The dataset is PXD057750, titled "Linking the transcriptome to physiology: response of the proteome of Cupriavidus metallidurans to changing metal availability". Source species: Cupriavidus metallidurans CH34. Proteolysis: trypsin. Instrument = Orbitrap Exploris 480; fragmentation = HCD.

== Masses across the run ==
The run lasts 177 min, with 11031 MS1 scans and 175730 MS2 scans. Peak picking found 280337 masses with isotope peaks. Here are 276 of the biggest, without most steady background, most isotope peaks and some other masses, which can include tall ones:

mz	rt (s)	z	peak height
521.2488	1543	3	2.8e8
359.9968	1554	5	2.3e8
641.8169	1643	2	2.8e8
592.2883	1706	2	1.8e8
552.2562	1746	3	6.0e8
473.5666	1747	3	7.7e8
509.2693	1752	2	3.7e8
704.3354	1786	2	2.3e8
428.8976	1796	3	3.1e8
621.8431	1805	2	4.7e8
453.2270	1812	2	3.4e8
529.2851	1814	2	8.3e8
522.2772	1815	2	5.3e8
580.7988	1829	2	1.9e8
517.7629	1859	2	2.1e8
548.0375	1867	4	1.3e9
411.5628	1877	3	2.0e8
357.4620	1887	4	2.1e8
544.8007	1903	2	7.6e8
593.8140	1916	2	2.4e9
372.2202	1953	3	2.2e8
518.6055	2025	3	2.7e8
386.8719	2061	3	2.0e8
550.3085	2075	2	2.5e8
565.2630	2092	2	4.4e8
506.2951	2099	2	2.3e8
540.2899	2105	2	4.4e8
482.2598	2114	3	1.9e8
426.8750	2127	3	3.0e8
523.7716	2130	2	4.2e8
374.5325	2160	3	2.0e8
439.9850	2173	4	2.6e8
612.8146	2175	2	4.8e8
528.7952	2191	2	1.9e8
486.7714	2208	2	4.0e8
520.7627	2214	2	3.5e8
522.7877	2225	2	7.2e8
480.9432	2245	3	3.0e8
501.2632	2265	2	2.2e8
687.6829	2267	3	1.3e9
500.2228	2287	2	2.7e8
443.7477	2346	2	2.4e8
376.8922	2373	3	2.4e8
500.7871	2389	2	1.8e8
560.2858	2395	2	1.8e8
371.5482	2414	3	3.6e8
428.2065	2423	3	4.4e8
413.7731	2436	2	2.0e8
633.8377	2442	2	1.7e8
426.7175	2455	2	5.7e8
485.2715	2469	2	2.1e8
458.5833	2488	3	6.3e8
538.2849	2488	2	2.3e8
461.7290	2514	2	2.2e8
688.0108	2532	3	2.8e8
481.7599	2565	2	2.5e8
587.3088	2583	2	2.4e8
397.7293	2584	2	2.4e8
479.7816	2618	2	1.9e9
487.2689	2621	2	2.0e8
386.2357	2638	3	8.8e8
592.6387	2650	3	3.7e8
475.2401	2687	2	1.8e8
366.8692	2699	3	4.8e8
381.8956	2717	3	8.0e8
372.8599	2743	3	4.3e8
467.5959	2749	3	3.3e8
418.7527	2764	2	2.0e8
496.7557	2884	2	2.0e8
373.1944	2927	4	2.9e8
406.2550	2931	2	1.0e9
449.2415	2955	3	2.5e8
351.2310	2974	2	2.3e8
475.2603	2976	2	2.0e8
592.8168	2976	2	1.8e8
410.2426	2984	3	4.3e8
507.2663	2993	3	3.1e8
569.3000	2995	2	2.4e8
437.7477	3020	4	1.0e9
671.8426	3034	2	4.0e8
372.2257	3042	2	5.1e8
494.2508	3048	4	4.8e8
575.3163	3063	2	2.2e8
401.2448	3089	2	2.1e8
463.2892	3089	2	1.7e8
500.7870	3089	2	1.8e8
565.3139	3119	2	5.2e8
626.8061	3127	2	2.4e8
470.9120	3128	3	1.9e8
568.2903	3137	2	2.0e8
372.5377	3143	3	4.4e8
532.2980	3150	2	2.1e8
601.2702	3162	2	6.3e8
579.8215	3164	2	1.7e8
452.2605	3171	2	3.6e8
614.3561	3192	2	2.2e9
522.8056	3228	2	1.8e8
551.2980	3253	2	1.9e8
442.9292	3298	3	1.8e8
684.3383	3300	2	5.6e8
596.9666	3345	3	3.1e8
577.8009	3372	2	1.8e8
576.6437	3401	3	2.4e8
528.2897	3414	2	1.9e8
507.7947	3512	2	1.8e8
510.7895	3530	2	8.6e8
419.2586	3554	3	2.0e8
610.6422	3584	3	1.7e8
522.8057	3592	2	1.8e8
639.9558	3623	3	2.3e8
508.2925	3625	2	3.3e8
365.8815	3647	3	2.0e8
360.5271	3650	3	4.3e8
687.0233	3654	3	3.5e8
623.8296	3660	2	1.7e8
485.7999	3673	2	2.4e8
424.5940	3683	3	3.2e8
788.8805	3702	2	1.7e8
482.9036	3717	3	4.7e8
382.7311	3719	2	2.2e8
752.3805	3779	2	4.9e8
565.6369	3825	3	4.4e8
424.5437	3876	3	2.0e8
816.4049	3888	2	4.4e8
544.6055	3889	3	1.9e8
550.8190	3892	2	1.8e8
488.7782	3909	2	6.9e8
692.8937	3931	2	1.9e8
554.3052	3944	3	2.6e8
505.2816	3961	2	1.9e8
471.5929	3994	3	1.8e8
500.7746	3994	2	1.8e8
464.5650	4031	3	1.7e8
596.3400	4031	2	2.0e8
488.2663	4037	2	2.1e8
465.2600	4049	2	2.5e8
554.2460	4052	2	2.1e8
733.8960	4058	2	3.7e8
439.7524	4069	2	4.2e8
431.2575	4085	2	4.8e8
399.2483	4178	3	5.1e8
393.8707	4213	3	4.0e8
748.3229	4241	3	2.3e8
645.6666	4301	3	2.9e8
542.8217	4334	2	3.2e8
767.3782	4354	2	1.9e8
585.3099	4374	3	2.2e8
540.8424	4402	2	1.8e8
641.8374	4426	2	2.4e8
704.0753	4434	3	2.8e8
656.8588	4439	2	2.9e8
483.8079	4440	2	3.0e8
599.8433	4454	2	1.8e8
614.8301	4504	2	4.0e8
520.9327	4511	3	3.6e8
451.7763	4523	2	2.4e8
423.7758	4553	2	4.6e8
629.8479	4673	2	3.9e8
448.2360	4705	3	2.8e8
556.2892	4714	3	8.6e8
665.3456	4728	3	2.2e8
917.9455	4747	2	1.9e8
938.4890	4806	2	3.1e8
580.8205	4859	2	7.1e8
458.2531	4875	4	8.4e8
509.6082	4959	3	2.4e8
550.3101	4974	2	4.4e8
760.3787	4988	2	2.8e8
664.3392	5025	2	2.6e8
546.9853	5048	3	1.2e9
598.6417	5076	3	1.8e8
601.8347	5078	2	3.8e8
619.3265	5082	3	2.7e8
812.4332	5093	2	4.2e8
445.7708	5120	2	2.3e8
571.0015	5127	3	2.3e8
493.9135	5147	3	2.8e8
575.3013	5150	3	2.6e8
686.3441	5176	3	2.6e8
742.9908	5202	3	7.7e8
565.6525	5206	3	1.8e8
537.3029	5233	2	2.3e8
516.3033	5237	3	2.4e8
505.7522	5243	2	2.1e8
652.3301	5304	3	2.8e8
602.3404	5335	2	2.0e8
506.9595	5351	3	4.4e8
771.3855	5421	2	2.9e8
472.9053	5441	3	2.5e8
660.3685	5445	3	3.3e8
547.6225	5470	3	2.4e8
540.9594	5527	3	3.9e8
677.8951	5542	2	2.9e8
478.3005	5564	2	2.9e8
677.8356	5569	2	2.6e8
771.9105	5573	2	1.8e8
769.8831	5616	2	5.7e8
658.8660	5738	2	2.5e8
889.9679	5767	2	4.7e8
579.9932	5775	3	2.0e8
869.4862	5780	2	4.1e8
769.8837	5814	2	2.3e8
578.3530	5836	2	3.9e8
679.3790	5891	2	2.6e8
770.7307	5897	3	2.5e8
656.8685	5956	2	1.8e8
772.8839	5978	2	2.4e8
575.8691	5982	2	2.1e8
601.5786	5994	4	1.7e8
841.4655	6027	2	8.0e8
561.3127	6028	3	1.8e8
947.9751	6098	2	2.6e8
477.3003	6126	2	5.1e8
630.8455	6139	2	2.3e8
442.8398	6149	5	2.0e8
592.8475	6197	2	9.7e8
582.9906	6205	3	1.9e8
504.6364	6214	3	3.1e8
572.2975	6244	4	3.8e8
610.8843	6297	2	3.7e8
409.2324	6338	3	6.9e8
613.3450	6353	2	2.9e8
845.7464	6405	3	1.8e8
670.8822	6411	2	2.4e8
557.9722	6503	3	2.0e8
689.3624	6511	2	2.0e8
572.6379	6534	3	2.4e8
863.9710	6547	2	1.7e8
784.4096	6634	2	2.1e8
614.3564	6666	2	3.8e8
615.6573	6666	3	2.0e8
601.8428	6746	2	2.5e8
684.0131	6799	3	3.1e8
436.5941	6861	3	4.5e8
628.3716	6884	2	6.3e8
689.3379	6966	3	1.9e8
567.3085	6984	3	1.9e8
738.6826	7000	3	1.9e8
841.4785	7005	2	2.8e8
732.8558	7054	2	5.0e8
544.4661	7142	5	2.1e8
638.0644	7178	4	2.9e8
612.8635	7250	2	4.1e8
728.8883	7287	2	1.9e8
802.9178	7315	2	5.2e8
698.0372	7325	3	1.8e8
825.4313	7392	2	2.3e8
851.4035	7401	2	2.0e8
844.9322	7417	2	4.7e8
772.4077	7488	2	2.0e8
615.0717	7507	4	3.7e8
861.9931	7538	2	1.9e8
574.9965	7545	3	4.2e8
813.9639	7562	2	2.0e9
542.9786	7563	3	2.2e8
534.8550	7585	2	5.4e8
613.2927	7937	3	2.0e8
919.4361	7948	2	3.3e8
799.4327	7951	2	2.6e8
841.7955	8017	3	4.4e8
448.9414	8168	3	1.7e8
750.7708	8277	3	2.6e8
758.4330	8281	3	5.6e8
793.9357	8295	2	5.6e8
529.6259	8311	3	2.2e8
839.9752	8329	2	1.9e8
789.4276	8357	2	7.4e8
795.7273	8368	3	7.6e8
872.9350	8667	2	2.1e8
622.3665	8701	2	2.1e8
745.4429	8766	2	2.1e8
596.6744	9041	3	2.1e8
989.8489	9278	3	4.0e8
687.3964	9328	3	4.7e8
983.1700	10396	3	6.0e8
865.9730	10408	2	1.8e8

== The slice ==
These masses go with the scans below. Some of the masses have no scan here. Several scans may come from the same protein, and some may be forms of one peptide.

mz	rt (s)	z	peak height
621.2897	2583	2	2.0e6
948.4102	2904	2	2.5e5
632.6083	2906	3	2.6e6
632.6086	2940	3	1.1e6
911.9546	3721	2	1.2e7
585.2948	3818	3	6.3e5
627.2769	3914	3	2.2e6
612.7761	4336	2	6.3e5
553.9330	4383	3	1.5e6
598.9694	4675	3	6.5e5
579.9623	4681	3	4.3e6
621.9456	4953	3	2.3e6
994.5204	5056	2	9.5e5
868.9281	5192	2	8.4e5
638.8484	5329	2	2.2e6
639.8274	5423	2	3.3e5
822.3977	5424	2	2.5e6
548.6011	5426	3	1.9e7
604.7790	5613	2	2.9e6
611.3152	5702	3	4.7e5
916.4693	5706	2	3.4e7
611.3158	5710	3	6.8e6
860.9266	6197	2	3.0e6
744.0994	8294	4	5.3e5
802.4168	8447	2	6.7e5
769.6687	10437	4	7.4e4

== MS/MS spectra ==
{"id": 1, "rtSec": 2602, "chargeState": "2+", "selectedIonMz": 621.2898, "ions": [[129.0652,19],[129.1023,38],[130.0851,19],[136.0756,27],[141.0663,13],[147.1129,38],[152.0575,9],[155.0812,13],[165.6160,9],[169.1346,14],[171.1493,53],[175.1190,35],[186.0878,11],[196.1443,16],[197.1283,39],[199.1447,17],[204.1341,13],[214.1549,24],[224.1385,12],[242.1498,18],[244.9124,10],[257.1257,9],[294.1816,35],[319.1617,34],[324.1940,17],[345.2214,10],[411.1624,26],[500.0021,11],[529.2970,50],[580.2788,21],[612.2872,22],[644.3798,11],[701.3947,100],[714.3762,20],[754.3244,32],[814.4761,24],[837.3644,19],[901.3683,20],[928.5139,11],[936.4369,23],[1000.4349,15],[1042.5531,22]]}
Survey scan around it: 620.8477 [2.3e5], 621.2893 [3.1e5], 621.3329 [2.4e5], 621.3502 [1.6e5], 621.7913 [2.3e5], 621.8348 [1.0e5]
Identified fragments: y1+ (147.1129), y2+ (294.1816), y6+ (754.3244), y7+ (901.3683), y8+ (1000.4349), b2+ (242.1498), y1-H2O+ (129.1023), y1-NH3+ (130.0851), y7-CH4SO+ (837.3644), y8-CH4SO+ (936.4369), b2-H2O+ (224.1385), b3-NH3+ (324.1940), a2+ (214.1549), precursor-H2O++ (612.2872)
Candidate: QLVM[Oxidation]DSEEFK
Est. probability: 99%
Other candidates: none in contention
Protein: Transcriptional regulator of Polyhydroxyalkanoate synthesis (Repressor) (phaR, Q1LNN4)
Probably mixed in: VVNTLGQPIDGK, charge 2, m/z 620.85; its peaks: b2+ (199.1447), y2+ (204.1341), y3+ (319.1617), y5+ (529.2970), y7+ (714.3762), y9+ (928.5139), y10+ (1042.5531)

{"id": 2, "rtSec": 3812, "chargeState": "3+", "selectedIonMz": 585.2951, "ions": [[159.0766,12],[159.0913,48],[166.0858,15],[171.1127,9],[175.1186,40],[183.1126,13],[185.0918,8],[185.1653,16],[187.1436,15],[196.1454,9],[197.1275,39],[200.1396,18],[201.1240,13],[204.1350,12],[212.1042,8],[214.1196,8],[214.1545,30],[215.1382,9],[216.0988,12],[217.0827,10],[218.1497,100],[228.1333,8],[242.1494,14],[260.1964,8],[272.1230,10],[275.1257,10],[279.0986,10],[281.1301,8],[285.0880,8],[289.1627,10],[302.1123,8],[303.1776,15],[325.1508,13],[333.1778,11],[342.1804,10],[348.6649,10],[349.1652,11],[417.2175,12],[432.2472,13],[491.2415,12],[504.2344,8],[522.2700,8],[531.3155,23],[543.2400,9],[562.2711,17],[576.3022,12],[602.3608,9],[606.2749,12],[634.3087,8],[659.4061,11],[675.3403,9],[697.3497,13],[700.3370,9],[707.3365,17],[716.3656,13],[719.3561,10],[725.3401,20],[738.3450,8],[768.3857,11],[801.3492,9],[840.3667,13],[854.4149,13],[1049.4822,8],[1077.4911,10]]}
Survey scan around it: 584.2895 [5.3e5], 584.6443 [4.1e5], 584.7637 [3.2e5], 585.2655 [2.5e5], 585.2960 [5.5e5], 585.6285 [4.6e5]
Identified fragments: y2+ (218.1497), y3+ (333.1778), y4+ (432.2472), y5+ (531.3155), y6+ (659.4061), y10++ (576.3022), y12++ (707.3365), b2+ (242.1494), y2-H2O+ (200.1396), y2-NH3+ (201.1240), b7-H2O+ (801.3492), a2+ (214.1545)
Candidate: QLVM[Oxidation]DSEEFKVVDAK
Est. probability: 99%
Other candidates: none in contention
Protein: Transcriptional regulator of Polyhydroxyalkanoate synthesis (Repressor) (phaR, Q1LNN4)
Probably mixed in: AAWDYAMAGGR, charge 2, m/z 584.76; its peaks: y1+ (175.1186), y3+ (289.1627), y5+ (491.2415), y7+ (725.3401), y8+ (840.3667)

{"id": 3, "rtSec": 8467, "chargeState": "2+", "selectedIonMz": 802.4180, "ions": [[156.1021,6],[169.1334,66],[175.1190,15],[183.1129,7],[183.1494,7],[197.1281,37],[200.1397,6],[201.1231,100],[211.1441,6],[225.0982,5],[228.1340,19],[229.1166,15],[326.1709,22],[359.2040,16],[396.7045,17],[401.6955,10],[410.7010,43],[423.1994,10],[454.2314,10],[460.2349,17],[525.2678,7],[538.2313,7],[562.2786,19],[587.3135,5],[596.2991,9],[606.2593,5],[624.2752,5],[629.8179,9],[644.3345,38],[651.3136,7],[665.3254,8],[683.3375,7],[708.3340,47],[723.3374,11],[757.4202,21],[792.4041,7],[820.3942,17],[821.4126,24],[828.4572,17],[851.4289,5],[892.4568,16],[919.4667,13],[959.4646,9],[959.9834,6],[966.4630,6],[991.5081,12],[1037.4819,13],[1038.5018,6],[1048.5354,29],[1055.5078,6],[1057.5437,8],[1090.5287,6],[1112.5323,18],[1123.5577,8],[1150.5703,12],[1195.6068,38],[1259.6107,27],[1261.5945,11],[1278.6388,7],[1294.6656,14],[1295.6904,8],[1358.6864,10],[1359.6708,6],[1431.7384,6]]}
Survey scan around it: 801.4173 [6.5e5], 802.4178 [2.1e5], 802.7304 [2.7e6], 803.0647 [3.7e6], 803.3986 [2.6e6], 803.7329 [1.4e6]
Identified fragments: none
Candidate: no confident match
Seems to contain ions of: DIPVEQAASHVFGYAIGLDM[Oxidation]TR, charge 3, m/z 802.73; its peaks: y1+ (175.1190), b2+ (229.1166), b3+ (326.1709), y3+ (423.1994), y4+ (538.2313), y5+ (651.3136), y6+ (708.3340), y8+ (892.4568), y11+ (1259.6107), y12+ (1358.6864)

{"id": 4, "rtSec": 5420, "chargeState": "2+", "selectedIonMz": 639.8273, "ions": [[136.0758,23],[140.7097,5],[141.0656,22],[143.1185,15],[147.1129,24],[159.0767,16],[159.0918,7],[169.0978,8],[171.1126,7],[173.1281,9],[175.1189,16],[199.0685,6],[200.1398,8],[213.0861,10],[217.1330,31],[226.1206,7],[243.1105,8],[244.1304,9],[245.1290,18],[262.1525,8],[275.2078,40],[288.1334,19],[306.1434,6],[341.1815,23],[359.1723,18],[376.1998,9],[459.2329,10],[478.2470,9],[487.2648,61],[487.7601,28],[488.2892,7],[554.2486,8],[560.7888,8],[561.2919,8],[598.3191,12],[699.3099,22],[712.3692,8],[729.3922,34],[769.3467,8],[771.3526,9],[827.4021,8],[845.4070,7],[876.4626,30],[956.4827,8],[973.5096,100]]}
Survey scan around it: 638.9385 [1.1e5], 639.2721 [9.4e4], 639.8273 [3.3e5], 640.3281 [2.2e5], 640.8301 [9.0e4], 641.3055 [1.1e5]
Identified fragments: y1+ (147.1129), y2+ (275.2078), y6+ (729.3922), y7+ (876.4626), y8+ (973.5096), y8++ (487.2648), y9++ (560.7888), b2+ (159.0767), b3+ (306.1434), y5-NH3+ (598.3191), y6-NH3+ (712.3692), y8-NH3+ (956.4827), y8-H2O++ (478.2470), b2-H2O+ (141.0656), b3-H2O+ (288.1334), internal PD (213.0861), internal FP-CO (217.1330), internal QP (226.1206), internal NQ (243.1105), internal DK (244.1304), internal FP (245.1290), internal PDK (341.1815), internal PFN (359.1723), internal PFNQPD (699.3099), y9++ M+1 (561.2919)
Candidate: GTFPFNQPDKK
Est. probability: 99%
Other candidates: none in contention
Protein: Transcriptional regulator of Polyhydroxyalkanoate synthesis (Repressor) (phaR, Q1LNN4)

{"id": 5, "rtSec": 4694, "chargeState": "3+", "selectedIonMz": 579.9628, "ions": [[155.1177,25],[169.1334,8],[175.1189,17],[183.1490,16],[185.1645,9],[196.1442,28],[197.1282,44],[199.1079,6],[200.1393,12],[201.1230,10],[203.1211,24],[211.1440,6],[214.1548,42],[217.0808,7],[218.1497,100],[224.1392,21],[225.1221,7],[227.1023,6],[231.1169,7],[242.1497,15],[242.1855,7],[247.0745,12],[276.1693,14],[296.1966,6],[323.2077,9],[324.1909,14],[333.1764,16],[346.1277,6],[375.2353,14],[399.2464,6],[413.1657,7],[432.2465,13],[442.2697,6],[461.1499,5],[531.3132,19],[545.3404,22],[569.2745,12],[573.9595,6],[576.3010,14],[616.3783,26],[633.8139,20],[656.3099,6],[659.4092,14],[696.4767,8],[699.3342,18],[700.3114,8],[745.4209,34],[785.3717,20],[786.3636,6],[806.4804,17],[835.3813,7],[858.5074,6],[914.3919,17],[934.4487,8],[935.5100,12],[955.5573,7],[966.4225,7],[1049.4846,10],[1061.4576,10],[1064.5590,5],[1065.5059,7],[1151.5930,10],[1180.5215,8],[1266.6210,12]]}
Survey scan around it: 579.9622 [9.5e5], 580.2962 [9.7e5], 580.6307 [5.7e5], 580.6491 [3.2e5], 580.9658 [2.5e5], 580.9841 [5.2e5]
Relative to scan 2, this peptide measures about 16.00 Da lighter. Shared peaks include scan 2's b2+, y2+, y3+, y4+, y5+, y6+ and y10++. Moved by the same mass, divided by the ion's charge: that scan's y12++ to 699.3342.
Identified fragments: y2+ (218.1497), y3+ (333.1764), y4+ (432.2465), y5+ (531.3132), y6+ (659.4092), y7+ (806.4804), y9+ (1064.5590), y10+ (1151.5930), y10++ (576.3010), y11+ (1266.6210), y11++ (633.8139), y12++ (699.3342), b2+ (242.1497), y2-H2O+ (200.1393), y2-NH3+ (201.1230), b2-H2O+ (224.1392), b2-NH3+ (225.1221), b3-H2O+ (323.2077), b3-NH3+ (324.1909), b5-H2O+ (569.2745), b6-H2O+ (656.3099), b8-H2O+ (914.3919), b9-H2O+ (1061.4576), a2+ (214.1548), precursor-H2O+++ (573.9595), internal VM-CO (203.1211), internal SE (217.0808), internal VM (231.1169), internal MD (247.0745), internal FK (276.1693), internal DSEE (461.1499)
Candidate: QLVMDSEEFKVVDAK
Est. probability: 99%
Other candidates: none in contention
Protein: Transcriptional regulator of Polyhydroxyalkanoate synthesis (Repressor) (phaR, Q1LNN4)
Probably mixed in: LKMPEGEPIEAGIVTR, charge 3, m/z 580.65; its peaks: y1+ (175.1189), b2+ (242.1855), y3+ (375.2353), y5+ (545.3404), y6+ (616.3783), y7+ (745.4209), y8+ (858.5074), y9+ (955.5573)

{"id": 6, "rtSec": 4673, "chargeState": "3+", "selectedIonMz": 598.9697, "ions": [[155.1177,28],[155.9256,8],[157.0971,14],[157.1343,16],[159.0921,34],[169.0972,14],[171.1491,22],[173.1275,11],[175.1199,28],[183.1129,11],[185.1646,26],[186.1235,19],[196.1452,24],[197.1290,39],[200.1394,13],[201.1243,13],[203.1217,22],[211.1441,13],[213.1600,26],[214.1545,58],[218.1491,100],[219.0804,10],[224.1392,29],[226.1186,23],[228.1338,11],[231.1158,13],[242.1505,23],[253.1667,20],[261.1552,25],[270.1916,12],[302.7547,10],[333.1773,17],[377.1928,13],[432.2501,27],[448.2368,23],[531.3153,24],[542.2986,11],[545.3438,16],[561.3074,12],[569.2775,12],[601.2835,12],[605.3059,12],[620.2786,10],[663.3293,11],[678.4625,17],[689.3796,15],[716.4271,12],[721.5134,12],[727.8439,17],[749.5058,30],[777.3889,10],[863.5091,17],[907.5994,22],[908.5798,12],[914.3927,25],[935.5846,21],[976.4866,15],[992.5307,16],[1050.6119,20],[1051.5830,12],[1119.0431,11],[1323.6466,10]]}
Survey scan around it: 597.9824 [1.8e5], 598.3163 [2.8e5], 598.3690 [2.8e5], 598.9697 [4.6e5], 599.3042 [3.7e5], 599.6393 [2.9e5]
Relative to scan 5, the neutral mass is about 57.02 Da heavier. Shared peaks include that scan's b2+, y2+, y3+, y4+ and y5+. Shifted by that mass, divided by the ion's charge: scan 5's y6+ to 716.4271, y7+ to 863.5091, y11+ to 1323.6466, y12++ to 727.8439.
Identified fragments: y2+ (218.1491), y3+ (333.1773), y4+ (432.2501), y5+ (531.3153), y6+ (716.4271), y7+ (863.5091), y8+ (992.5307), y11+ (1323.6466), y12++ (727.8439), y13++ (777.3889), b2+ (242.1505), y2-H2O+ (200.1394), y2-NH3+ (201.1243), b2-H2O+ (224.1392), b5-H2O+ (569.2775), b8-H2O+ (914.3927), a2+ (214.1545), internal EFK[Carbamidomethyl]V (561.3074)
Candidate: QLVMDSEEFK[Carbamidomethyl]VVDAK
Est. probability: 90%
Other candidates: none in contention
Protein: Transcriptional regulator of Polyhydroxyalkanoate synthesis (Repressor) (phaR, Q1LNN4)

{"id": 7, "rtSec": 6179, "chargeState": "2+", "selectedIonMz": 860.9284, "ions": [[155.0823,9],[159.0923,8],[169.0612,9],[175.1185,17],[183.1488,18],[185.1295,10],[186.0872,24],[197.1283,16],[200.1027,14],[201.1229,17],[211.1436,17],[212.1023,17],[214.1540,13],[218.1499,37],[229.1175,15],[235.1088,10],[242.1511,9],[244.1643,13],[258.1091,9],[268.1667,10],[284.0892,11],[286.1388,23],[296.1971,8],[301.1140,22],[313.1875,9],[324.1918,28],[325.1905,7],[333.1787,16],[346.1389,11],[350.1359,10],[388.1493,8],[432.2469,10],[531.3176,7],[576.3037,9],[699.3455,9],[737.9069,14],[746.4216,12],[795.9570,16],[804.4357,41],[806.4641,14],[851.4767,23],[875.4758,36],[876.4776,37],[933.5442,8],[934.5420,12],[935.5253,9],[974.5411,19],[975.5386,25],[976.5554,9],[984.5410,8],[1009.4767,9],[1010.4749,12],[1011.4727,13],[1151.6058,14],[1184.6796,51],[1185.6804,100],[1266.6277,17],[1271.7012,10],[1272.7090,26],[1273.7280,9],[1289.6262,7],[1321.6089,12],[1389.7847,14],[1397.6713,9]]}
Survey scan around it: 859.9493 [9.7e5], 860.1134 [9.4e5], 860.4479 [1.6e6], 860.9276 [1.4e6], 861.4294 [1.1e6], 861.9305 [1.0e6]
Compared with scan 5, the neutral mass is about 17.02 Da lighter. Shared peaks include scan 5's y2+, y3+, y4+, y5+, y10+, y10++, y11+ and y12++.
Identified fragments: y2+ (218.1499), y3+ (333.1787), y4+ (432.2469), y5+ (531.3176), y8+ (935.5253), y10+ (1151.6058), y10++ (576.3037), y11+ (1266.6277), y12+ (1397.6713), y12++ (699.3455), b3+ (324.1918), b11+ (1289.6262), y2-NH3+ (201.1229), a2+ (197.1283), a3+ (296.1971), internal VDA (286.1388)
Candidate: [Gln->pyro-Glu]-QLVMDSEEFKVVDAK
Est. probability: 99%
Other candidates: none in contention
Protein: Transcriptional regulator of Polyhydroxyalkanoate synthesis (Repressor) (phaR, Q1LNN4)
Probably mixed in: GQDFSPLVAPVAQYAR, charge 2, m/z 859.95; its peaks: y1+ (175.1185), b2+ (186.0872), b3+ (301.1140), y7+ (804.4357), y8+ (875.4758), y9+ (974.5411), y11+ (1184.6796)

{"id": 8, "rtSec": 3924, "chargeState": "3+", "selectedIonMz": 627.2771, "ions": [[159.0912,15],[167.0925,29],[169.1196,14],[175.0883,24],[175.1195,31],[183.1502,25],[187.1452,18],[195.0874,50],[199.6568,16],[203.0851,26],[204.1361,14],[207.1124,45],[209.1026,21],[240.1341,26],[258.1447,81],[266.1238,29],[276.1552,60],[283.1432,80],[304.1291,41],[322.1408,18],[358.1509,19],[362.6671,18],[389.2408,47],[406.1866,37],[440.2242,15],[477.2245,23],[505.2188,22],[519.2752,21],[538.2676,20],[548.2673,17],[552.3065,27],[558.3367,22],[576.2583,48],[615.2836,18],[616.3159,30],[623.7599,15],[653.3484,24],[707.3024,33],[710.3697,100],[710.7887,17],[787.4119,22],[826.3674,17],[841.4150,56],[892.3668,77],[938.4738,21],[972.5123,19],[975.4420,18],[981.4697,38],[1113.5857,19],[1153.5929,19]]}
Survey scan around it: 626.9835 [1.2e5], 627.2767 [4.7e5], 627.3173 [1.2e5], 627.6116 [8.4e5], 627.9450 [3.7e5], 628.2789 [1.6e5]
Identified fragments: y2+ (276.1552), y3+ (389.2408), y4+ (552.3065), y5+ (653.3484), y6+ (710.3697), y7+ (841.4150), b4+ (505.2188), b5+ (576.2583), b6+ (707.3024), b8+ (892.3668), y2-H2O+ (258.1447), y9-CH4SO+ (981.4697), a2+ (283.1432), a4+ (477.2245), internal GH-CO (167.0925), internal AM-CO (175.0883), internal GH (195.0874), internal AM (203.0851), internal HA (209.1026), internal GHA (266.1238), internal GTY-H2O (304.1291), internal GTY (322.1408), internal YGH (358.1509)
Candidate: FYGHAMQGM[Oxidation]MGTYLEK
Est. probability: 95%
Other candidates: none in contention
Protein: Transcriptional regulator of Polyhydroxyalkanoate synthesis (Repressor) (phaR, Q1LNN4)

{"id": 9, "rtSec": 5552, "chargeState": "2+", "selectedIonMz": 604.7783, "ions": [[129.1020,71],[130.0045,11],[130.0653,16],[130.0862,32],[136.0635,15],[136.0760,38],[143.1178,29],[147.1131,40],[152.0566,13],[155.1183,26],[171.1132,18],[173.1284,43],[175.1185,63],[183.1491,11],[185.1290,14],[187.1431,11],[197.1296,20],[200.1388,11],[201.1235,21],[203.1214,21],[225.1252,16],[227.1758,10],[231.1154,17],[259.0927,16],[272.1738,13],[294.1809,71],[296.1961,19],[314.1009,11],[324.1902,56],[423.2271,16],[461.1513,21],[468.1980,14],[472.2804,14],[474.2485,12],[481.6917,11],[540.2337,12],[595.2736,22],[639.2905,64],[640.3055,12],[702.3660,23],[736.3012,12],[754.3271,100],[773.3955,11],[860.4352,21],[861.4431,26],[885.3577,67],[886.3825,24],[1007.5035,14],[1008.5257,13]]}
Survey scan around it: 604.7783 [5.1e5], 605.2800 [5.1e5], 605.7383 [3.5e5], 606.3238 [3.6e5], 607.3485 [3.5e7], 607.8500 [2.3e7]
Compared with scan 7, this peptide measures about 512.30 Da lighter. Recurring here: that scan's b3+. Shifted by that mass: that scan's y8+ to 423.2271 (y3+ here), y10+ to 639.2905 (y5+ here), y11+ to 754.3271 (y6+ here), y12+ to 885.3577 (y7+ here).
Identified fragments: y1+ (147.1131), y2+ (294.1809), y3+ (423.2271), y5+ (639.2905), y6+ (754.3271), y7+ (885.3577), b2+ (225.1252), b3+ (324.1902), y1-H2O+ (129.1020), y1-NH3+ (130.0862), y6-H2O+ (736.3012), a2+ (197.1296), a3+ (296.1961), internal VM-CO (203.1214), internal VM (231.1154), internal EE (259.0927), internal DSEE (461.1513)
Candidate: [Gln->pyro-Glu]-QLVMDSEEFK
Est. probability: 99%
Other candidates: none in contention
Protein: Transcriptional regulator of Polyhydroxyalkanoate synthesis (Repressor) (phaR, Q1LNN4)
Probably mixed in: SLFSAVEMAPR, charge 2, m/z 604.31; its peaks: y1+ (175.1185), b2+ (201.1235), y2+ (272.1738), y4+ (474.2485), y7+ (773.3955), y8+ (860.4352), y9+ (1007.5035)

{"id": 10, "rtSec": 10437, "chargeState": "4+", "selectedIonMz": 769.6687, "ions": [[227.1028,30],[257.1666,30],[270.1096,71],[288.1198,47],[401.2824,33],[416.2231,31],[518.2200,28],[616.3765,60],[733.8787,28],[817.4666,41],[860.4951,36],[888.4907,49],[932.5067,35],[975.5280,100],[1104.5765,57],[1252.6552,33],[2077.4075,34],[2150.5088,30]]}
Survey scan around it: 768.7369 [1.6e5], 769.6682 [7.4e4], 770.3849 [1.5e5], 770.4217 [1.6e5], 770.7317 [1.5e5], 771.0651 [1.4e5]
Identified fragments: y3+ (401.2824), y5+ (616.3765), y7+ (860.4951), y11+ (1252.6552), internal ETG-H2O (270.1096), internal ETG (288.1198)
Candidate: SILLQIILEEETGGVPMFSSAMLSQIIR
Est. probability: 60%
Other candidates: none in contention
Protein: Transcriptional regulator of Polyhydroxyalkanoate synthesis (Repressor) (phaR, Q1LNN4), if the peptide is right

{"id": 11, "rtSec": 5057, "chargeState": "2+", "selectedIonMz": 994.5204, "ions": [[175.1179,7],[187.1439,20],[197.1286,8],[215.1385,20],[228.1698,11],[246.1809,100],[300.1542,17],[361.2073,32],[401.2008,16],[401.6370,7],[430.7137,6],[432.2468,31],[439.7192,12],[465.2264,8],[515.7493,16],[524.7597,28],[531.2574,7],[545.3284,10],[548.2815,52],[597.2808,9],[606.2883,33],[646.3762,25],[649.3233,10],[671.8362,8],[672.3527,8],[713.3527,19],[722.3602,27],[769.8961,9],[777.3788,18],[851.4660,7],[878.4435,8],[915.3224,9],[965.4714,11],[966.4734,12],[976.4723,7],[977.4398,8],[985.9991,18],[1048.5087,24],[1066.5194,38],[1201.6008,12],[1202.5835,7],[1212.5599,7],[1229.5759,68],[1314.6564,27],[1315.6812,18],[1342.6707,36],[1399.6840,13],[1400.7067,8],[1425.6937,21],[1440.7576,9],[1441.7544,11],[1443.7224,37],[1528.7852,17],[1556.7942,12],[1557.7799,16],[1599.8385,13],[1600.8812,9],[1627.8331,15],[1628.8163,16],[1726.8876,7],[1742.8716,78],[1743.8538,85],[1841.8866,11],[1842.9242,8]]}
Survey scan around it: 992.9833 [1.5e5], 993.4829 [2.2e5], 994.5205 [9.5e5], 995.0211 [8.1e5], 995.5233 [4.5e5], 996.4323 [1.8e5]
Identified fragments: y2+ (246.1809), y3+ (361.2073), y4+ (432.2468), y5+ (545.3284), y6+ (646.3762), y13+ (1440.7576), b4+ (548.2815), b5+ (649.3233), b6+ (777.3788), b7+ (878.4435), b8+ (965.4714), b9+ (1066.5194), b10+ (1229.5759), b11+ (1342.6707), b11++ (671.8362), b12+ (1443.7224), b12++ (722.3602), b13+ (1556.7942), b14+ (1627.8331), b15+ (1742.8716), y2-H2O+ (228.1698), b4-NH3+ (531.2574), b9-H2O+ (1048.5087), b9-H2O++ (524.7597), b10-NH3+ (1212.5599), b10-H2O++ (606.2883), b12-H2O+ (1425.6937), b12-H2O++ (713.3527), b13-H2O++ (769.8961), a14+ (1599.8385), precursor-NH3++ (985.9991), internal IT-CO (187.1439), internal IT-H2O (197.1286), internal IT (215.1385), internal LAD (300.1542), internal TLAD (401.2008), b8+ M+1 (966.4734), y13+ M+1 (1441.7544)
Candidate: RLYDTQTSTYITLADVK
Est. probability: 99%
Other candidates: none in contention
Protein: Transcriptional regulator of Polyhydroxyalkanoate synthesis (Repressor) (phaR, Q1LNN4)

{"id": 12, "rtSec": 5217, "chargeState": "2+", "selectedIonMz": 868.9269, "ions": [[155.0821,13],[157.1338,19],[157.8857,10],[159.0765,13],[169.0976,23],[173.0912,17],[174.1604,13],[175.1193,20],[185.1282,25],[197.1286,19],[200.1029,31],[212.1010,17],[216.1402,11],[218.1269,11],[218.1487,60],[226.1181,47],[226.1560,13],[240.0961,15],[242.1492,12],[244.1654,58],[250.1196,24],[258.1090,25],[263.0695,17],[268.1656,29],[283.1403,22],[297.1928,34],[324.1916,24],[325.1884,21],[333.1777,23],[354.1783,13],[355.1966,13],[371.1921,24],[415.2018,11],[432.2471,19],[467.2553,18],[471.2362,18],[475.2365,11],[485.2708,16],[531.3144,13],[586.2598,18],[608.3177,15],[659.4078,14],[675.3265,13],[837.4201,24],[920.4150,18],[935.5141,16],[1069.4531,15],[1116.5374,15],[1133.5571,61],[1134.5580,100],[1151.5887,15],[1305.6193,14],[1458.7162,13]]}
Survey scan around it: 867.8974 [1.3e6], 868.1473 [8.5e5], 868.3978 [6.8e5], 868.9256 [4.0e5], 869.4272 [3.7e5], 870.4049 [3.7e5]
Compared with scan 7, the neutral mass is about 16.00 Da heavier. The peaks in common include scan 7's b3+, y2+, y3+, y4+, y5+, y8+ and y10+. Shifted by that mass: scan 7's b11+ to 1305.6193.
Identified fragments: y2+ (218.1487), y3+ (333.1777), y4+ (432.2471), y5+ (531.3144), y6+ (659.4078), y8+ (935.5141), y10+ (1151.5887), b3+ (324.1916), b4+ (471.2362), b5+ (586.2598), b11+ (1305.6193), y10-NH3+ (1134.5580), a2+ (197.1286)
Candidate: [Gln->pyro-Glu]-QLVM[Oxidation]DSEEFKVVDAK
Est. probability: 99%
Other candidates: none in contention
Protein: Transcriptional regulator of Polyhydroxyalkanoate synthesis (Repressor) (phaR, Q1LNN4)

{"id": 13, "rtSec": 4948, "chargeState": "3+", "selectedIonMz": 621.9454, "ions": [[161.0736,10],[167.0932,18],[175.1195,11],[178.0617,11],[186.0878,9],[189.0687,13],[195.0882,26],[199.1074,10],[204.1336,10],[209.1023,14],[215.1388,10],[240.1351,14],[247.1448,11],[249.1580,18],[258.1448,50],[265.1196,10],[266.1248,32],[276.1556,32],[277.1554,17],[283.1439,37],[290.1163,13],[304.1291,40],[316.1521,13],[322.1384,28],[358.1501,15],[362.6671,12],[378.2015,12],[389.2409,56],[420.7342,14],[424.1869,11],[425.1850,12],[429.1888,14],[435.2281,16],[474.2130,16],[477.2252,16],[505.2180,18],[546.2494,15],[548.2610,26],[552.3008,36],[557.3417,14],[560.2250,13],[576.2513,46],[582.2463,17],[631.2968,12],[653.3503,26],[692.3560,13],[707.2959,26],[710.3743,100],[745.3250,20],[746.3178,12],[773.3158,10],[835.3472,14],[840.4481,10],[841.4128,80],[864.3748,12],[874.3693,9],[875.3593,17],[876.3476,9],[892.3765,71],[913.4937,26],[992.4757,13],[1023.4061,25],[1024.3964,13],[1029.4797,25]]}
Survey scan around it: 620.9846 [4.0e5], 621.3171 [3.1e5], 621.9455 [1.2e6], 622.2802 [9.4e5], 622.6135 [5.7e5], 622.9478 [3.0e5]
Against scan 8, the neutral mass is about 16.00 Da lighter. Shared peaks include scan 8's b6+, b8+, y2+, y3+, y4+, y5+, y6+ and y7+.
Identified fragments: y2+ (276.1556), y3+ (389.2409), y4+ (552.3008), y5+ (653.3503), y6+ (710.3743), y7+ (841.4128), y9+ (1029.4797), b4+ (505.2180), b5+ (576.2513), b6+ (707.2959), b7+ (835.3472), b8+ (892.3765), b9+ (1023.4061), y2-H2O+ (258.1448), y6-H2O+ (692.3560), b8-H2O+ (874.3693), b8-NH3+ (875.3593), a2+ (283.1439), a4+ (477.2252), a5+ (548.2610), internal GM-CO (161.0736), internal GH-CO (167.0932), internal QG (186.0878), internal GM (189.0687), internal GH (195.0882), internal HA (209.1023), internal YL-CO (249.1580), internal TY (265.1196), internal GHA (266.1248), internal YL (277.1554), internal MGT (290.1163), internal GTY-H2O (304.1291), internal GTY (322.1384), internal YGH (358.1501), internal TYL (378.2015), internal YGHA (429.1888)
Candidate: FYGHAMQGMMGTYLEK
Est. probability: 99%
Other candidates: none in contention
Protein: Transcriptional regulator of Polyhydroxyalkanoate synthesis (Repressor) (phaR, Q1LNN4)

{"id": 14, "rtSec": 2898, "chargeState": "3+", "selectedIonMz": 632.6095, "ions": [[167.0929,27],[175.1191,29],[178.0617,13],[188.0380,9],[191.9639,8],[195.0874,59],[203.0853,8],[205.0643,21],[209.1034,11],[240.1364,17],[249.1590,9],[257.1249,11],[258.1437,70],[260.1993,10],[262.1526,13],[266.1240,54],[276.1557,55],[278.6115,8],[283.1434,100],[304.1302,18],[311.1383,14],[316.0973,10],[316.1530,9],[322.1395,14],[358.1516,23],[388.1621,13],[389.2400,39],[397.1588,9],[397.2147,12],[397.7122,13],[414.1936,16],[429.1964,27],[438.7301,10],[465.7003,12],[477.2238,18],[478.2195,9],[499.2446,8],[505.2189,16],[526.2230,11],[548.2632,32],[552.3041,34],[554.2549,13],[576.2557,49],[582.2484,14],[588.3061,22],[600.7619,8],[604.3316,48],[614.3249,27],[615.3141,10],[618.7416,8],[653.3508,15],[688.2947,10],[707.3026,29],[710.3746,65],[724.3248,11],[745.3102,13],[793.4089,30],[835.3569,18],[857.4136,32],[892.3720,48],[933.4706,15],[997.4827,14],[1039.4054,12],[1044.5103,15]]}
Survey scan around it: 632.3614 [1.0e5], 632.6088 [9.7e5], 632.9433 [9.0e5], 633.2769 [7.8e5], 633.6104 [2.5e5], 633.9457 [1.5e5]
Relative to scan 8, the neutral mass is about 16.00 Da heavier. Shared peaks include that scan's b5+, b6+, b8+, y2+, y3+, y4+, y5+ and y6+. Moved by the same mass: scan 8's y7+ to 857.4136.
Identified fragments: y2+ (276.1557), y3+ (389.2400), y4+ (552.3041), y5+ (653.3508), y6+ (710.3746), y7+ (857.4136), b2+ (311.1383), b4+ (505.2189), b5+ (576.2557), b6+ (707.3026), b7+ (835.3569), b8+ (892.3720), b9+ (1039.4054), y2-H2O+ (258.1437), y7-CH4SO+ (793.4089), a2+ (283.1434), a4+ (477.2238), a5+ (548.2632), internal GH-CO (167.0929), internal GH (195.0874), internal AM (203.0853), internal GM[Oxidation] (205.0643), internal HA (209.1034), internal GHA (266.1240), internal GTY-H2O (304.1302), internal GTY (322.1395), internal YGH (358.1516), internal AMQG (388.1621)
Candidate: FYGHAMQGM[Oxidation]M[Oxidation]GTYLEK
Est. probability: 99%
Other candidates: none in contention
Protein: Transcriptional regulator of Polyhydroxyalkanoate synthesis (Repressor) (phaR, Q1LNN4)

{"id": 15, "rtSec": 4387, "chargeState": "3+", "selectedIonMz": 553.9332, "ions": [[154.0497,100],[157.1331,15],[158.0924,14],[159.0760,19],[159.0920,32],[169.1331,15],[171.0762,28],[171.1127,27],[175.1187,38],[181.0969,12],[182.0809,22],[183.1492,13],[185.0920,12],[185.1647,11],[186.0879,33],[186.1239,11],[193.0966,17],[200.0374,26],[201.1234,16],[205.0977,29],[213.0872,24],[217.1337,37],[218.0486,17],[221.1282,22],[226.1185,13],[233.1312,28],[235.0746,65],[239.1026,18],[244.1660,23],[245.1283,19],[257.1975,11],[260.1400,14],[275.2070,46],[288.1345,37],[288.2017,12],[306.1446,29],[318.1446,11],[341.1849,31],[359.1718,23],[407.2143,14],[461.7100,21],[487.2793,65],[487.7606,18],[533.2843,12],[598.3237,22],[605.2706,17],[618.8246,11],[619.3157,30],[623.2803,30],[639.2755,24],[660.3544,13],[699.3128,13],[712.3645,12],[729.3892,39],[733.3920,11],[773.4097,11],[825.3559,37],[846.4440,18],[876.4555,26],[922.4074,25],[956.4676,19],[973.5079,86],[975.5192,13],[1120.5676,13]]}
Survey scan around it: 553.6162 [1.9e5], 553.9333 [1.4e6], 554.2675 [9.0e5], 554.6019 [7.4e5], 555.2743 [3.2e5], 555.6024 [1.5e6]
Relative to scan 4, the neutral mass is about 381.14 Da heavier. Shared peaks include that scan's y2+, y6+, y7+ and y8+.
Identified fragments: y2+ (275.2070), y6+ (729.3892), y7+ (876.4555), y8+ (973.5079), y9+ (1120.5676), b2+ (235.0746), y2-H2O+ (257.1975), y5-NH3+ (598.3237), y6-NH3+ (712.3645), b2-CH4SO+ (171.0762), b3-CH4SO+ (318.1446), b6-CH4SO+ (623.2803), internal FGT-H2O (288.1345), internal FGT (306.1446), internal PFN (359.1718), internal PFNQPD (699.3128)
Candidate: SM[Oxidation]FGTFPFNQPDKK
Est. probability: 99%
Other candidates: none in contention
Protein: Transcriptional regulator of Polyhydroxyalkanoate synthesis (Repressor) (phaR, Q1LNN4)

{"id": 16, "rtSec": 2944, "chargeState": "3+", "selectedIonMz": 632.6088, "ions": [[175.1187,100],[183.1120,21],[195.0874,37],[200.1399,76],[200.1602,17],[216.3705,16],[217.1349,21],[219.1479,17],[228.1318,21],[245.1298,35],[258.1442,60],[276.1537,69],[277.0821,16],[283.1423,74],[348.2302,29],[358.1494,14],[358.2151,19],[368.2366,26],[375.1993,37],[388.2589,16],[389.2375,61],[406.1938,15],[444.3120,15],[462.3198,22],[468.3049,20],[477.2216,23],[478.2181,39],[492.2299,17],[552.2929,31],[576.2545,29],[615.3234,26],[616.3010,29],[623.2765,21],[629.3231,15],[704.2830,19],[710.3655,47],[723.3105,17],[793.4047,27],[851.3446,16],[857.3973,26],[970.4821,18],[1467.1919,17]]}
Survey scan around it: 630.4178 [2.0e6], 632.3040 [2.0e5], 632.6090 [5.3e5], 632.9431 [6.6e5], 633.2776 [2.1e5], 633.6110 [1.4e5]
The same precursor as scan 14. A modification may sit on another residue here, which would move the fragments between the two sites. Recurring here: scan 14's b5+, y2+, y3+, y4+, y6+ and y7+.
Identified fragments: y2+ (276.1537), y3+ (389.2375), y4+ (552.2929), y6+ (710.3655), y7+ (857.3973), b5+ (576.2545), b7+ (851.3446), y2-H2O+ (258.1442), y7-CH4SO+ (793.4047), a2+ (283.1423), internal YGH (358.1494), internal YLE (406.1938)
Candidate: FYGHAM[Oxidation]QGMM[Oxidation]GTYLEK
Est. probability: 75%
Other candidates: FYGHAM[Oxidation]QGM[Oxidation]MGTYLEK (10%)
Protein: Transcriptional regulator of Polyhydroxyalkanoate synthesis (Repressor) (phaR, Q1LNN4)

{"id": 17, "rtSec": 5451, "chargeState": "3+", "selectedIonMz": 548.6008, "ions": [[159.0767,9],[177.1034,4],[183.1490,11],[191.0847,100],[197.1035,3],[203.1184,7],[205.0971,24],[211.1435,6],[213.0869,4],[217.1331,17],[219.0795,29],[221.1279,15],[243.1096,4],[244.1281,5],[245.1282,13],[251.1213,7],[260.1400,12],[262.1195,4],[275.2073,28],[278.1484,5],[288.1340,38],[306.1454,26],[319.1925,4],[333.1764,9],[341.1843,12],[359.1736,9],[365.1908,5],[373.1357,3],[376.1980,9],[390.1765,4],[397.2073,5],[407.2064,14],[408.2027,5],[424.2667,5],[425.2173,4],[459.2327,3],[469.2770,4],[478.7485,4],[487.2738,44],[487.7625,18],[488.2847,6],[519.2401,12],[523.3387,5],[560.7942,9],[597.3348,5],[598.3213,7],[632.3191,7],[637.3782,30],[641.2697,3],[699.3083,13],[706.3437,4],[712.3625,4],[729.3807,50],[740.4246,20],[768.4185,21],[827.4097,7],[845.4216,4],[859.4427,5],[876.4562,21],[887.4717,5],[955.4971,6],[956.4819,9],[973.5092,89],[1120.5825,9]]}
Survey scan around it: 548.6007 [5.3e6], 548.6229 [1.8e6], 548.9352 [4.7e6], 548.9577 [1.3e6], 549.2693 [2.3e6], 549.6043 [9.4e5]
Relative to scan 15, this peptide measures about 16.00 Da lighter. The peaks in common include that scan's y2+, y7+, y8+ and y9+. Moved by the same mass: that scan's b2+ to 219.0795.
Identified fragments: y2+ (275.2073), y7+ (876.4562), y8+ (973.5092), y9+ (1120.5825), y9++ (560.7942), b2+ (219.0795), y4-H2O+ (469.2770), y5-H2O+ (597.3348), y5-NH3+ (598.3213), y6-NH3+ (712.3625), y8-H2O+ (955.4971), y8-NH3+ (956.4819), y8-NH3++ (478.7485), a2+ (191.0847), internal GT (159.0767), internal FG-CO (177.1034), internal FG (205.0971), internal PD (213.0869), internal FP-CO (217.1331), internal NQ (243.1096), internal DK (244.1281), internal FP (245.1282), internal FN (262.1195), internal FGT-H2O (288.1340), internal FGT (306.1454), internal PDK (341.1843), internal PFN (359.1736), internal FNQ (390.1765), internal PFNQPD (699.3083)
Candidate: SMFGTFPFNQPDKK
Est. probability: 90%
Other candidates: none in contention
Protein: Transcriptional regulator of Polyhydroxyalkanoate synthesis (Repressor) (phaR, Q1LNN4)

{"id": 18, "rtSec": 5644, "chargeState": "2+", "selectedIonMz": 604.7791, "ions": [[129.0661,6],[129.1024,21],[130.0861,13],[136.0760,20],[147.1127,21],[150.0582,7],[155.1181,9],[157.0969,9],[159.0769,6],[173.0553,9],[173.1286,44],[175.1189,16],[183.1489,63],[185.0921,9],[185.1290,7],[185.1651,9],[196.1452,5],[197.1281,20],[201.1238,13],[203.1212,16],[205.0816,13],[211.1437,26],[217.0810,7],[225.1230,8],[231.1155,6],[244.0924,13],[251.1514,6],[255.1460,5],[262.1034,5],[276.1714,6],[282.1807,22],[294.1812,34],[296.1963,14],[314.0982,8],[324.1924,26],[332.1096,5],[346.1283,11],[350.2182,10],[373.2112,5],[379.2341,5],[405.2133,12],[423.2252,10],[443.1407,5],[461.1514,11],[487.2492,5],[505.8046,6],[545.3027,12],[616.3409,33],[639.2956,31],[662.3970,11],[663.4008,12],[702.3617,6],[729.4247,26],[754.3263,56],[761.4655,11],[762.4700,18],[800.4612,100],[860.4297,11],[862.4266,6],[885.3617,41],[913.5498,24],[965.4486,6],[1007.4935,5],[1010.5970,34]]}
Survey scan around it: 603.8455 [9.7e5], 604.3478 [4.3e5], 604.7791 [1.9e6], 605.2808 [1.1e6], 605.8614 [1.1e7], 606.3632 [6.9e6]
Same precursor as scan 9, but 2 min later. Shared peaks include that scan's b2+, b3+, y1+, y2+, y3+, y5+, y6+ and y7+.
Identified fragments: y1+ (147.1127), y2+ (294.1812), y3+ (423.2252), y5+ (639.2956), y6+ (754.3263), y7+ (885.3617), b2+ (225.1230), b3+ (324.1924), y1-H2O+ (129.1024), y1-NH3+ (130.0861), y2-H2O+ (276.1714), y3-H2O+ (405.2133), a2+ (197.1281), a3+ (296.1963), internal DSE-H2O (314.0982), internal DSE (332.1096), internal DSEE (461.1514)
Candidate: [Gln->pyro-Glu]-QLVMDSEEFK
Est. probability: 99%
Other candidates: none in contention
Protein: Transcriptional regulator of Polyhydroxyalkanoate synthesis (Repressor) (phaR, Q1LNN4)

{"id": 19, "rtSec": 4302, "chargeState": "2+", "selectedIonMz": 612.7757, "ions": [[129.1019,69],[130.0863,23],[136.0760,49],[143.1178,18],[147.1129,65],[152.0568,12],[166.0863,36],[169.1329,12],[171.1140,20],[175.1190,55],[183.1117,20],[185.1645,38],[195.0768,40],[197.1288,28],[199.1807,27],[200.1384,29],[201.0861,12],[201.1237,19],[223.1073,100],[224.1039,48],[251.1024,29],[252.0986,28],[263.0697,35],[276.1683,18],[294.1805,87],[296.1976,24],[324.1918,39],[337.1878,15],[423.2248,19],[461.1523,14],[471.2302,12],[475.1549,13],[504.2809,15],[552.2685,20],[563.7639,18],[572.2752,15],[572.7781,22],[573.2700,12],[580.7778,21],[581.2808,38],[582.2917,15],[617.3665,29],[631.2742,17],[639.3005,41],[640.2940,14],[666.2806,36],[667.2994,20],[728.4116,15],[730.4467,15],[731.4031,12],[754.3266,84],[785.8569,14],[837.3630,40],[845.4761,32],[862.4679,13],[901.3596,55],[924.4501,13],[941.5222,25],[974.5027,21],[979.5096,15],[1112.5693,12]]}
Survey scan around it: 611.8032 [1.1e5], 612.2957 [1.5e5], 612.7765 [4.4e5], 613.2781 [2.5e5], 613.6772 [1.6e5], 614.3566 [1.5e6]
Relative to scan 18, this peptide measures about 15.99 Da heavier. The peaks in common include scan 18's b3+, y1+, y2+, y3+, y5+ and y6+. Moved by the same mass: scan 18's y7+ to 901.3596.
Identified fragments: y1+ (147.1129), y2+ (294.1805), y3+ (423.2248), y4+ (552.2685), y5+ (639.3005), y6+ (754.3266), y7+ (901.3596), b3+ (324.1918), b4+ (471.2302), y1-H2O+ (129.1019), y1-NH3+ (130.0863), y7-CH4SO+ (837.3630), a2+ (197.1288), a3+ (296.1976), precursor-CH4SO++ (580.7778), internal DSEE (461.1523)
Candidate: [Gln->pyro-Glu]-QLVM[Oxidation]DSEEFK
Est. probability: 99%
Other candidates: none in contention
Protein: Transcriptional regulator of Polyhydroxyalkanoate synthesis (Repressor) (phaR, Q1LNN4)

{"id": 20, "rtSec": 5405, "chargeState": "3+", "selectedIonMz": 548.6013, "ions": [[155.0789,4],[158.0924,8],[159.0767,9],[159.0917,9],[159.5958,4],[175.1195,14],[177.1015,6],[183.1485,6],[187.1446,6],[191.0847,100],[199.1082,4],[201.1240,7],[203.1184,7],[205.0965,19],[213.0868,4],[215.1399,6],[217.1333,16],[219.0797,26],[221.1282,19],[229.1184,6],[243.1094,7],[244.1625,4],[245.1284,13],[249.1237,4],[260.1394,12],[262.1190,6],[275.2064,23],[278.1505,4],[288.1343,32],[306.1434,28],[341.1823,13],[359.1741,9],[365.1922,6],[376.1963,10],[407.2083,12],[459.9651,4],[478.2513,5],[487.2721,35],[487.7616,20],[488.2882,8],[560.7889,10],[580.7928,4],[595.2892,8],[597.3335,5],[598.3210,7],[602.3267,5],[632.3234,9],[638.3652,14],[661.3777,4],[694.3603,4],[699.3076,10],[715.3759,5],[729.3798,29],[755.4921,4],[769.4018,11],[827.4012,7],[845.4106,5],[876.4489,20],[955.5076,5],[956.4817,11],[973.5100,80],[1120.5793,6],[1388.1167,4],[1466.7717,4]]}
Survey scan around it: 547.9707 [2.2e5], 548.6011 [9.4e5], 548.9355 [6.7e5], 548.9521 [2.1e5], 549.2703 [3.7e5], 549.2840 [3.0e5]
The same precursor as scan 17. Shared peaks include scan 17's b2+, y2+, y7+, y8+, y9+ and y9++.
Identified fragments: y2+ (275.2064), y6+ (729.3798), y6++ (365.1922), y7+ (876.4489), y8+ (973.5100), y9+ (1120.5793), y9++ (560.7889), b2+ (219.0797), y5-H2O+ (597.3335), y5-NH3+ (598.3210), y8-H2O+ (955.5076), y8-NH3+ (956.4817), y8-H2O++ (478.2513), a2+ (191.0847), internal GT (159.0767), internal FG-CO (177.1015), internal FG (205.0965), internal PD (213.0868), internal FP-CO (217.1333), internal TF-CO (221.1282), internal NQ (243.1094), internal FP (245.1284), internal TF (249.1237), internal FN (262.1190), internal FGT-H2O (288.1343), internal FGT (306.1434), internal PDK (341.1823), internal PFNQPD (699.3076)
Candidate: SMFGTFPFNQPDKK
Est. probability: 90%
Other candidates: none in contention
Protein: Transcriptional regulator of Polyhydroxyalkanoate synthesis (Repressor) (phaR, Q1LNN4)

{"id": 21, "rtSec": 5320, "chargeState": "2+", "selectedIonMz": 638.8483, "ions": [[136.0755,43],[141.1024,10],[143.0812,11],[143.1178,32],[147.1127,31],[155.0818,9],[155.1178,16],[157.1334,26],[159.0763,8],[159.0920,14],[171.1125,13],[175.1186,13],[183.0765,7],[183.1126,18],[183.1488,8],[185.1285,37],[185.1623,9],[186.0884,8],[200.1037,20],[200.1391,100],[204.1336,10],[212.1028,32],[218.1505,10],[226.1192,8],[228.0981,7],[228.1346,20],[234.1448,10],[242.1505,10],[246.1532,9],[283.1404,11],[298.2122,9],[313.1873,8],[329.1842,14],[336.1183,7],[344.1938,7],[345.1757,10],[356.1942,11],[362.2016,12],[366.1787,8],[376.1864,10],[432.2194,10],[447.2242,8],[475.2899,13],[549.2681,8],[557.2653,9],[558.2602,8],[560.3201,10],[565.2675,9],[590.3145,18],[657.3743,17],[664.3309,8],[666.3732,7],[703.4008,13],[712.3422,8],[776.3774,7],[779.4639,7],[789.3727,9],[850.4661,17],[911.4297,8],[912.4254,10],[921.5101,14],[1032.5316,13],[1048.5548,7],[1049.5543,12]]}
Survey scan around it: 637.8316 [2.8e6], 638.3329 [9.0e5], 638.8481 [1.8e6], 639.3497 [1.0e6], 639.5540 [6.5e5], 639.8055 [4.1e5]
Identified fragments: y1+ (147.1127), y2+ (234.1448), y3+ (362.2016), y4+ (475.2899), y5+ (590.3145), y6+ (703.4008), y7+ (850.4661), y8+ (921.5101), y9+ (1049.5543), b2+ (228.1346), b3+ (356.1942), y3-H2O+ (344.1938), y3-NH3+ (345.1757), y9-NH3+ (1032.5316), b5-NH3+ (557.2653), a2+ (200.1391), internal IQA (313.1873), internal IQS (329.1842), internal FID (376.1864), internal AFID (447.2242)
Candidate: NIQAFIDIQSK
Est. probability: 99%
Other candidates: none in contention
Protein: Transcriptional regulator of Polyhydroxyalkanoate synthesis (Repressor) (phaR, Q1LNN4)

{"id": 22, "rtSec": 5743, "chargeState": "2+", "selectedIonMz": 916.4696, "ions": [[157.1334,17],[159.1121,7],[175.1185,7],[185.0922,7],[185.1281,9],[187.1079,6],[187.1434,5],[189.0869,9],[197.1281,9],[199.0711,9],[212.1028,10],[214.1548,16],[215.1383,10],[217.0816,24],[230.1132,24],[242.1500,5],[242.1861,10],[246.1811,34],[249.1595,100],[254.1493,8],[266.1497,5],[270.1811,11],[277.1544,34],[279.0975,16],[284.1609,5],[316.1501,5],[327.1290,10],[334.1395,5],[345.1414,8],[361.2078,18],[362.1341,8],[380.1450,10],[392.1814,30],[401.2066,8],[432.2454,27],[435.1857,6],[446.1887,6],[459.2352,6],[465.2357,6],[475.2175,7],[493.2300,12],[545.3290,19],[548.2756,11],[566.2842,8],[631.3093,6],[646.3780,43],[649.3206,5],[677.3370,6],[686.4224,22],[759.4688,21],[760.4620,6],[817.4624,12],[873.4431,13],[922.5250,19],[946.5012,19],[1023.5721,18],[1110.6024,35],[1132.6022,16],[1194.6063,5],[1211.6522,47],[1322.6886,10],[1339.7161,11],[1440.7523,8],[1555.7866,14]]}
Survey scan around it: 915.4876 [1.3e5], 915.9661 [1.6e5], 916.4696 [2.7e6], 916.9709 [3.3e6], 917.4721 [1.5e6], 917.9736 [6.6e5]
Against scan 11, the neutral mass is about 156.10 Da lighter. Shared peaks include that scan's y2+, y3+, y4+, y5+, y6+ and y13+. Shifted by that mass: scan 11's b4+ to 392.1814 (b3+ here), b5+ to 493.2300 (b4+ here).
Identified fragments: y2+ (246.1811), y3+ (361.2078), y4+ (432.2454), y5+ (545.3290), y6+ (646.3780), y8+ (922.5250), y9+ (1023.5721), y10+ (1110.6024), y11+ (1211.6522), y12+ (1339.7161), y13+ (1440.7523), y14+ (1555.7866), b2+ (277.1544), b3+ (392.1814), b4+ (493.2300), y12-NH3+ (1322.6886), b4-H2O+ (475.2175), a2+ (249.1595), a4+ (465.2357), internal LA-CO (157.1334), internal LA (185.1281), internal IT-CO (187.1434), internal TS (189.0869), internal IT-H2O (197.1281), internal DT-H2O (199.0711), internal TQ-H2O (212.1028), internal IT (215.1383), internal DT (217.0816), internal TQ (230.1132), internal YD (279.0975), internal DTQ-H2O (327.1290), internal DTQ (345.1414), internal YDT-H2O (362.1341), internal YDT (380.1450), internal DTQT (446.1887)
Candidate: LYDTQTSTYITLADVK
Est. probability: 99%
Other candidates: none in contention
Protein: Transcriptional regulator of Polyhydroxyalkanoate synthesis (Repressor) (phaR, Q1LNN4)

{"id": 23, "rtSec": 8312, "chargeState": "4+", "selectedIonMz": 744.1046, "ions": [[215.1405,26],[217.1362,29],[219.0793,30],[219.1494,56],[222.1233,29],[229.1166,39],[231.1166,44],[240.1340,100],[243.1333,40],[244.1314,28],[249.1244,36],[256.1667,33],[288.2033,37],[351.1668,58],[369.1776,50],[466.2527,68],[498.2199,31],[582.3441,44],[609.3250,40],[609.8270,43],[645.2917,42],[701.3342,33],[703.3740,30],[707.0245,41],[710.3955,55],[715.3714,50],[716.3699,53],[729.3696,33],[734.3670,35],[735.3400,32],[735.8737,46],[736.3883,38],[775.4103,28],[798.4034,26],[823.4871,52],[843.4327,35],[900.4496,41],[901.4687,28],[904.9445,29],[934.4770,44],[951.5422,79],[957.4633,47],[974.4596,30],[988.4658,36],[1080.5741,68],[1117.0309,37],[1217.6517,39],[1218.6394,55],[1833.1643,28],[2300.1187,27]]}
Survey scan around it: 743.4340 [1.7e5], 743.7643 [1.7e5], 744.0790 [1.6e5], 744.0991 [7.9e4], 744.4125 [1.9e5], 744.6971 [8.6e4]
Identified fragments: none
Candidate: no confident match

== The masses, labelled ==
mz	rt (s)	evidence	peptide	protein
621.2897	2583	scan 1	QLVM[Oxidation]DSEEFK	phaR
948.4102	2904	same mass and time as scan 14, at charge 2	FYGHAMQGM[Oxidation]M[Oxidation]GTYLEK	phaR
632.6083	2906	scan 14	FYGHAMQGM[Oxidation]M[Oxidation]GTYLEK	phaR
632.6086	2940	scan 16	FYGHAM[Oxidation]QGMM[Oxidation]GTYLEK (site uncertain)	phaR
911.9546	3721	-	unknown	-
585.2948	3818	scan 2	QLVM[Oxidation]DSEEFKVVDAK	phaR
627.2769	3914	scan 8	FYGHAMQGM[Oxidation]MGTYLEK	phaR
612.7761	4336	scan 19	[Gln->pyro-Glu]-QLVM[Oxidation]DSEEFK	phaR
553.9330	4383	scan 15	SM[Oxidation]FGTFPFNQPDKK	phaR
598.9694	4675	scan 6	QLVMDSEEFK[Carbamidomethyl]VVDAK	phaR
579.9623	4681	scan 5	QLVMDSEEFKVVDAK	phaR
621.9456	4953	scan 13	FYGHAMQGMMGTYLEK	phaR
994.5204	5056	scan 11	RLYDTQTSTYITLADVK	phaR
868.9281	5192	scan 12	[Gln->pyro-Glu]-QLVM[Oxidation]DSEEFKVVDAK	phaR
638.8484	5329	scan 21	NIQAFIDIQSK	phaR
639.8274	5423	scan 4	GTFPFNQPDKK	phaR
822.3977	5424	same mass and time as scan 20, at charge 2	SMFGTFPFNQPDKK	phaR
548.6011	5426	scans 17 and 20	SMFGTFPFNQPDKK	phaR
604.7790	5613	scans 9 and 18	[Gln->pyro-Glu]-QLVMDSEEFK	phaR
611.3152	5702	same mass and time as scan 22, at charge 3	LYDTQTSTYITLADVK	phaR
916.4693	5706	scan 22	LYDTQTSTYITLADVK	phaR
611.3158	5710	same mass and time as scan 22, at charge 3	LYDTQTSTYITLADVK	phaR
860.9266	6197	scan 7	[Gln->pyro-Glu]-QLVMDSEEFKVVDAK	phaR
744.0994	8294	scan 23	unknown	-
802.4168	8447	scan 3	unknown	-
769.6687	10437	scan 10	SILLQIILEEETGGVPMFSSAMLSQIIR (uncertain)	phaR, if the peptide is right

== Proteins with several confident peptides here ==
- Scans 1, 2, 4, 5, 6, 7, 8, 9, 11, 12, 13, 14, 15, 16, 17, 18, 19, 20, 21 and 22: 8 peptides of Transcriptional regulator of Polyhydroxyalkanoate synthesis (Repressor) (phaR, Q1LNN4). These scans cover residues 19-50, 86-112 and 170-183 of its 183 residues. Scan 10 may belong here too.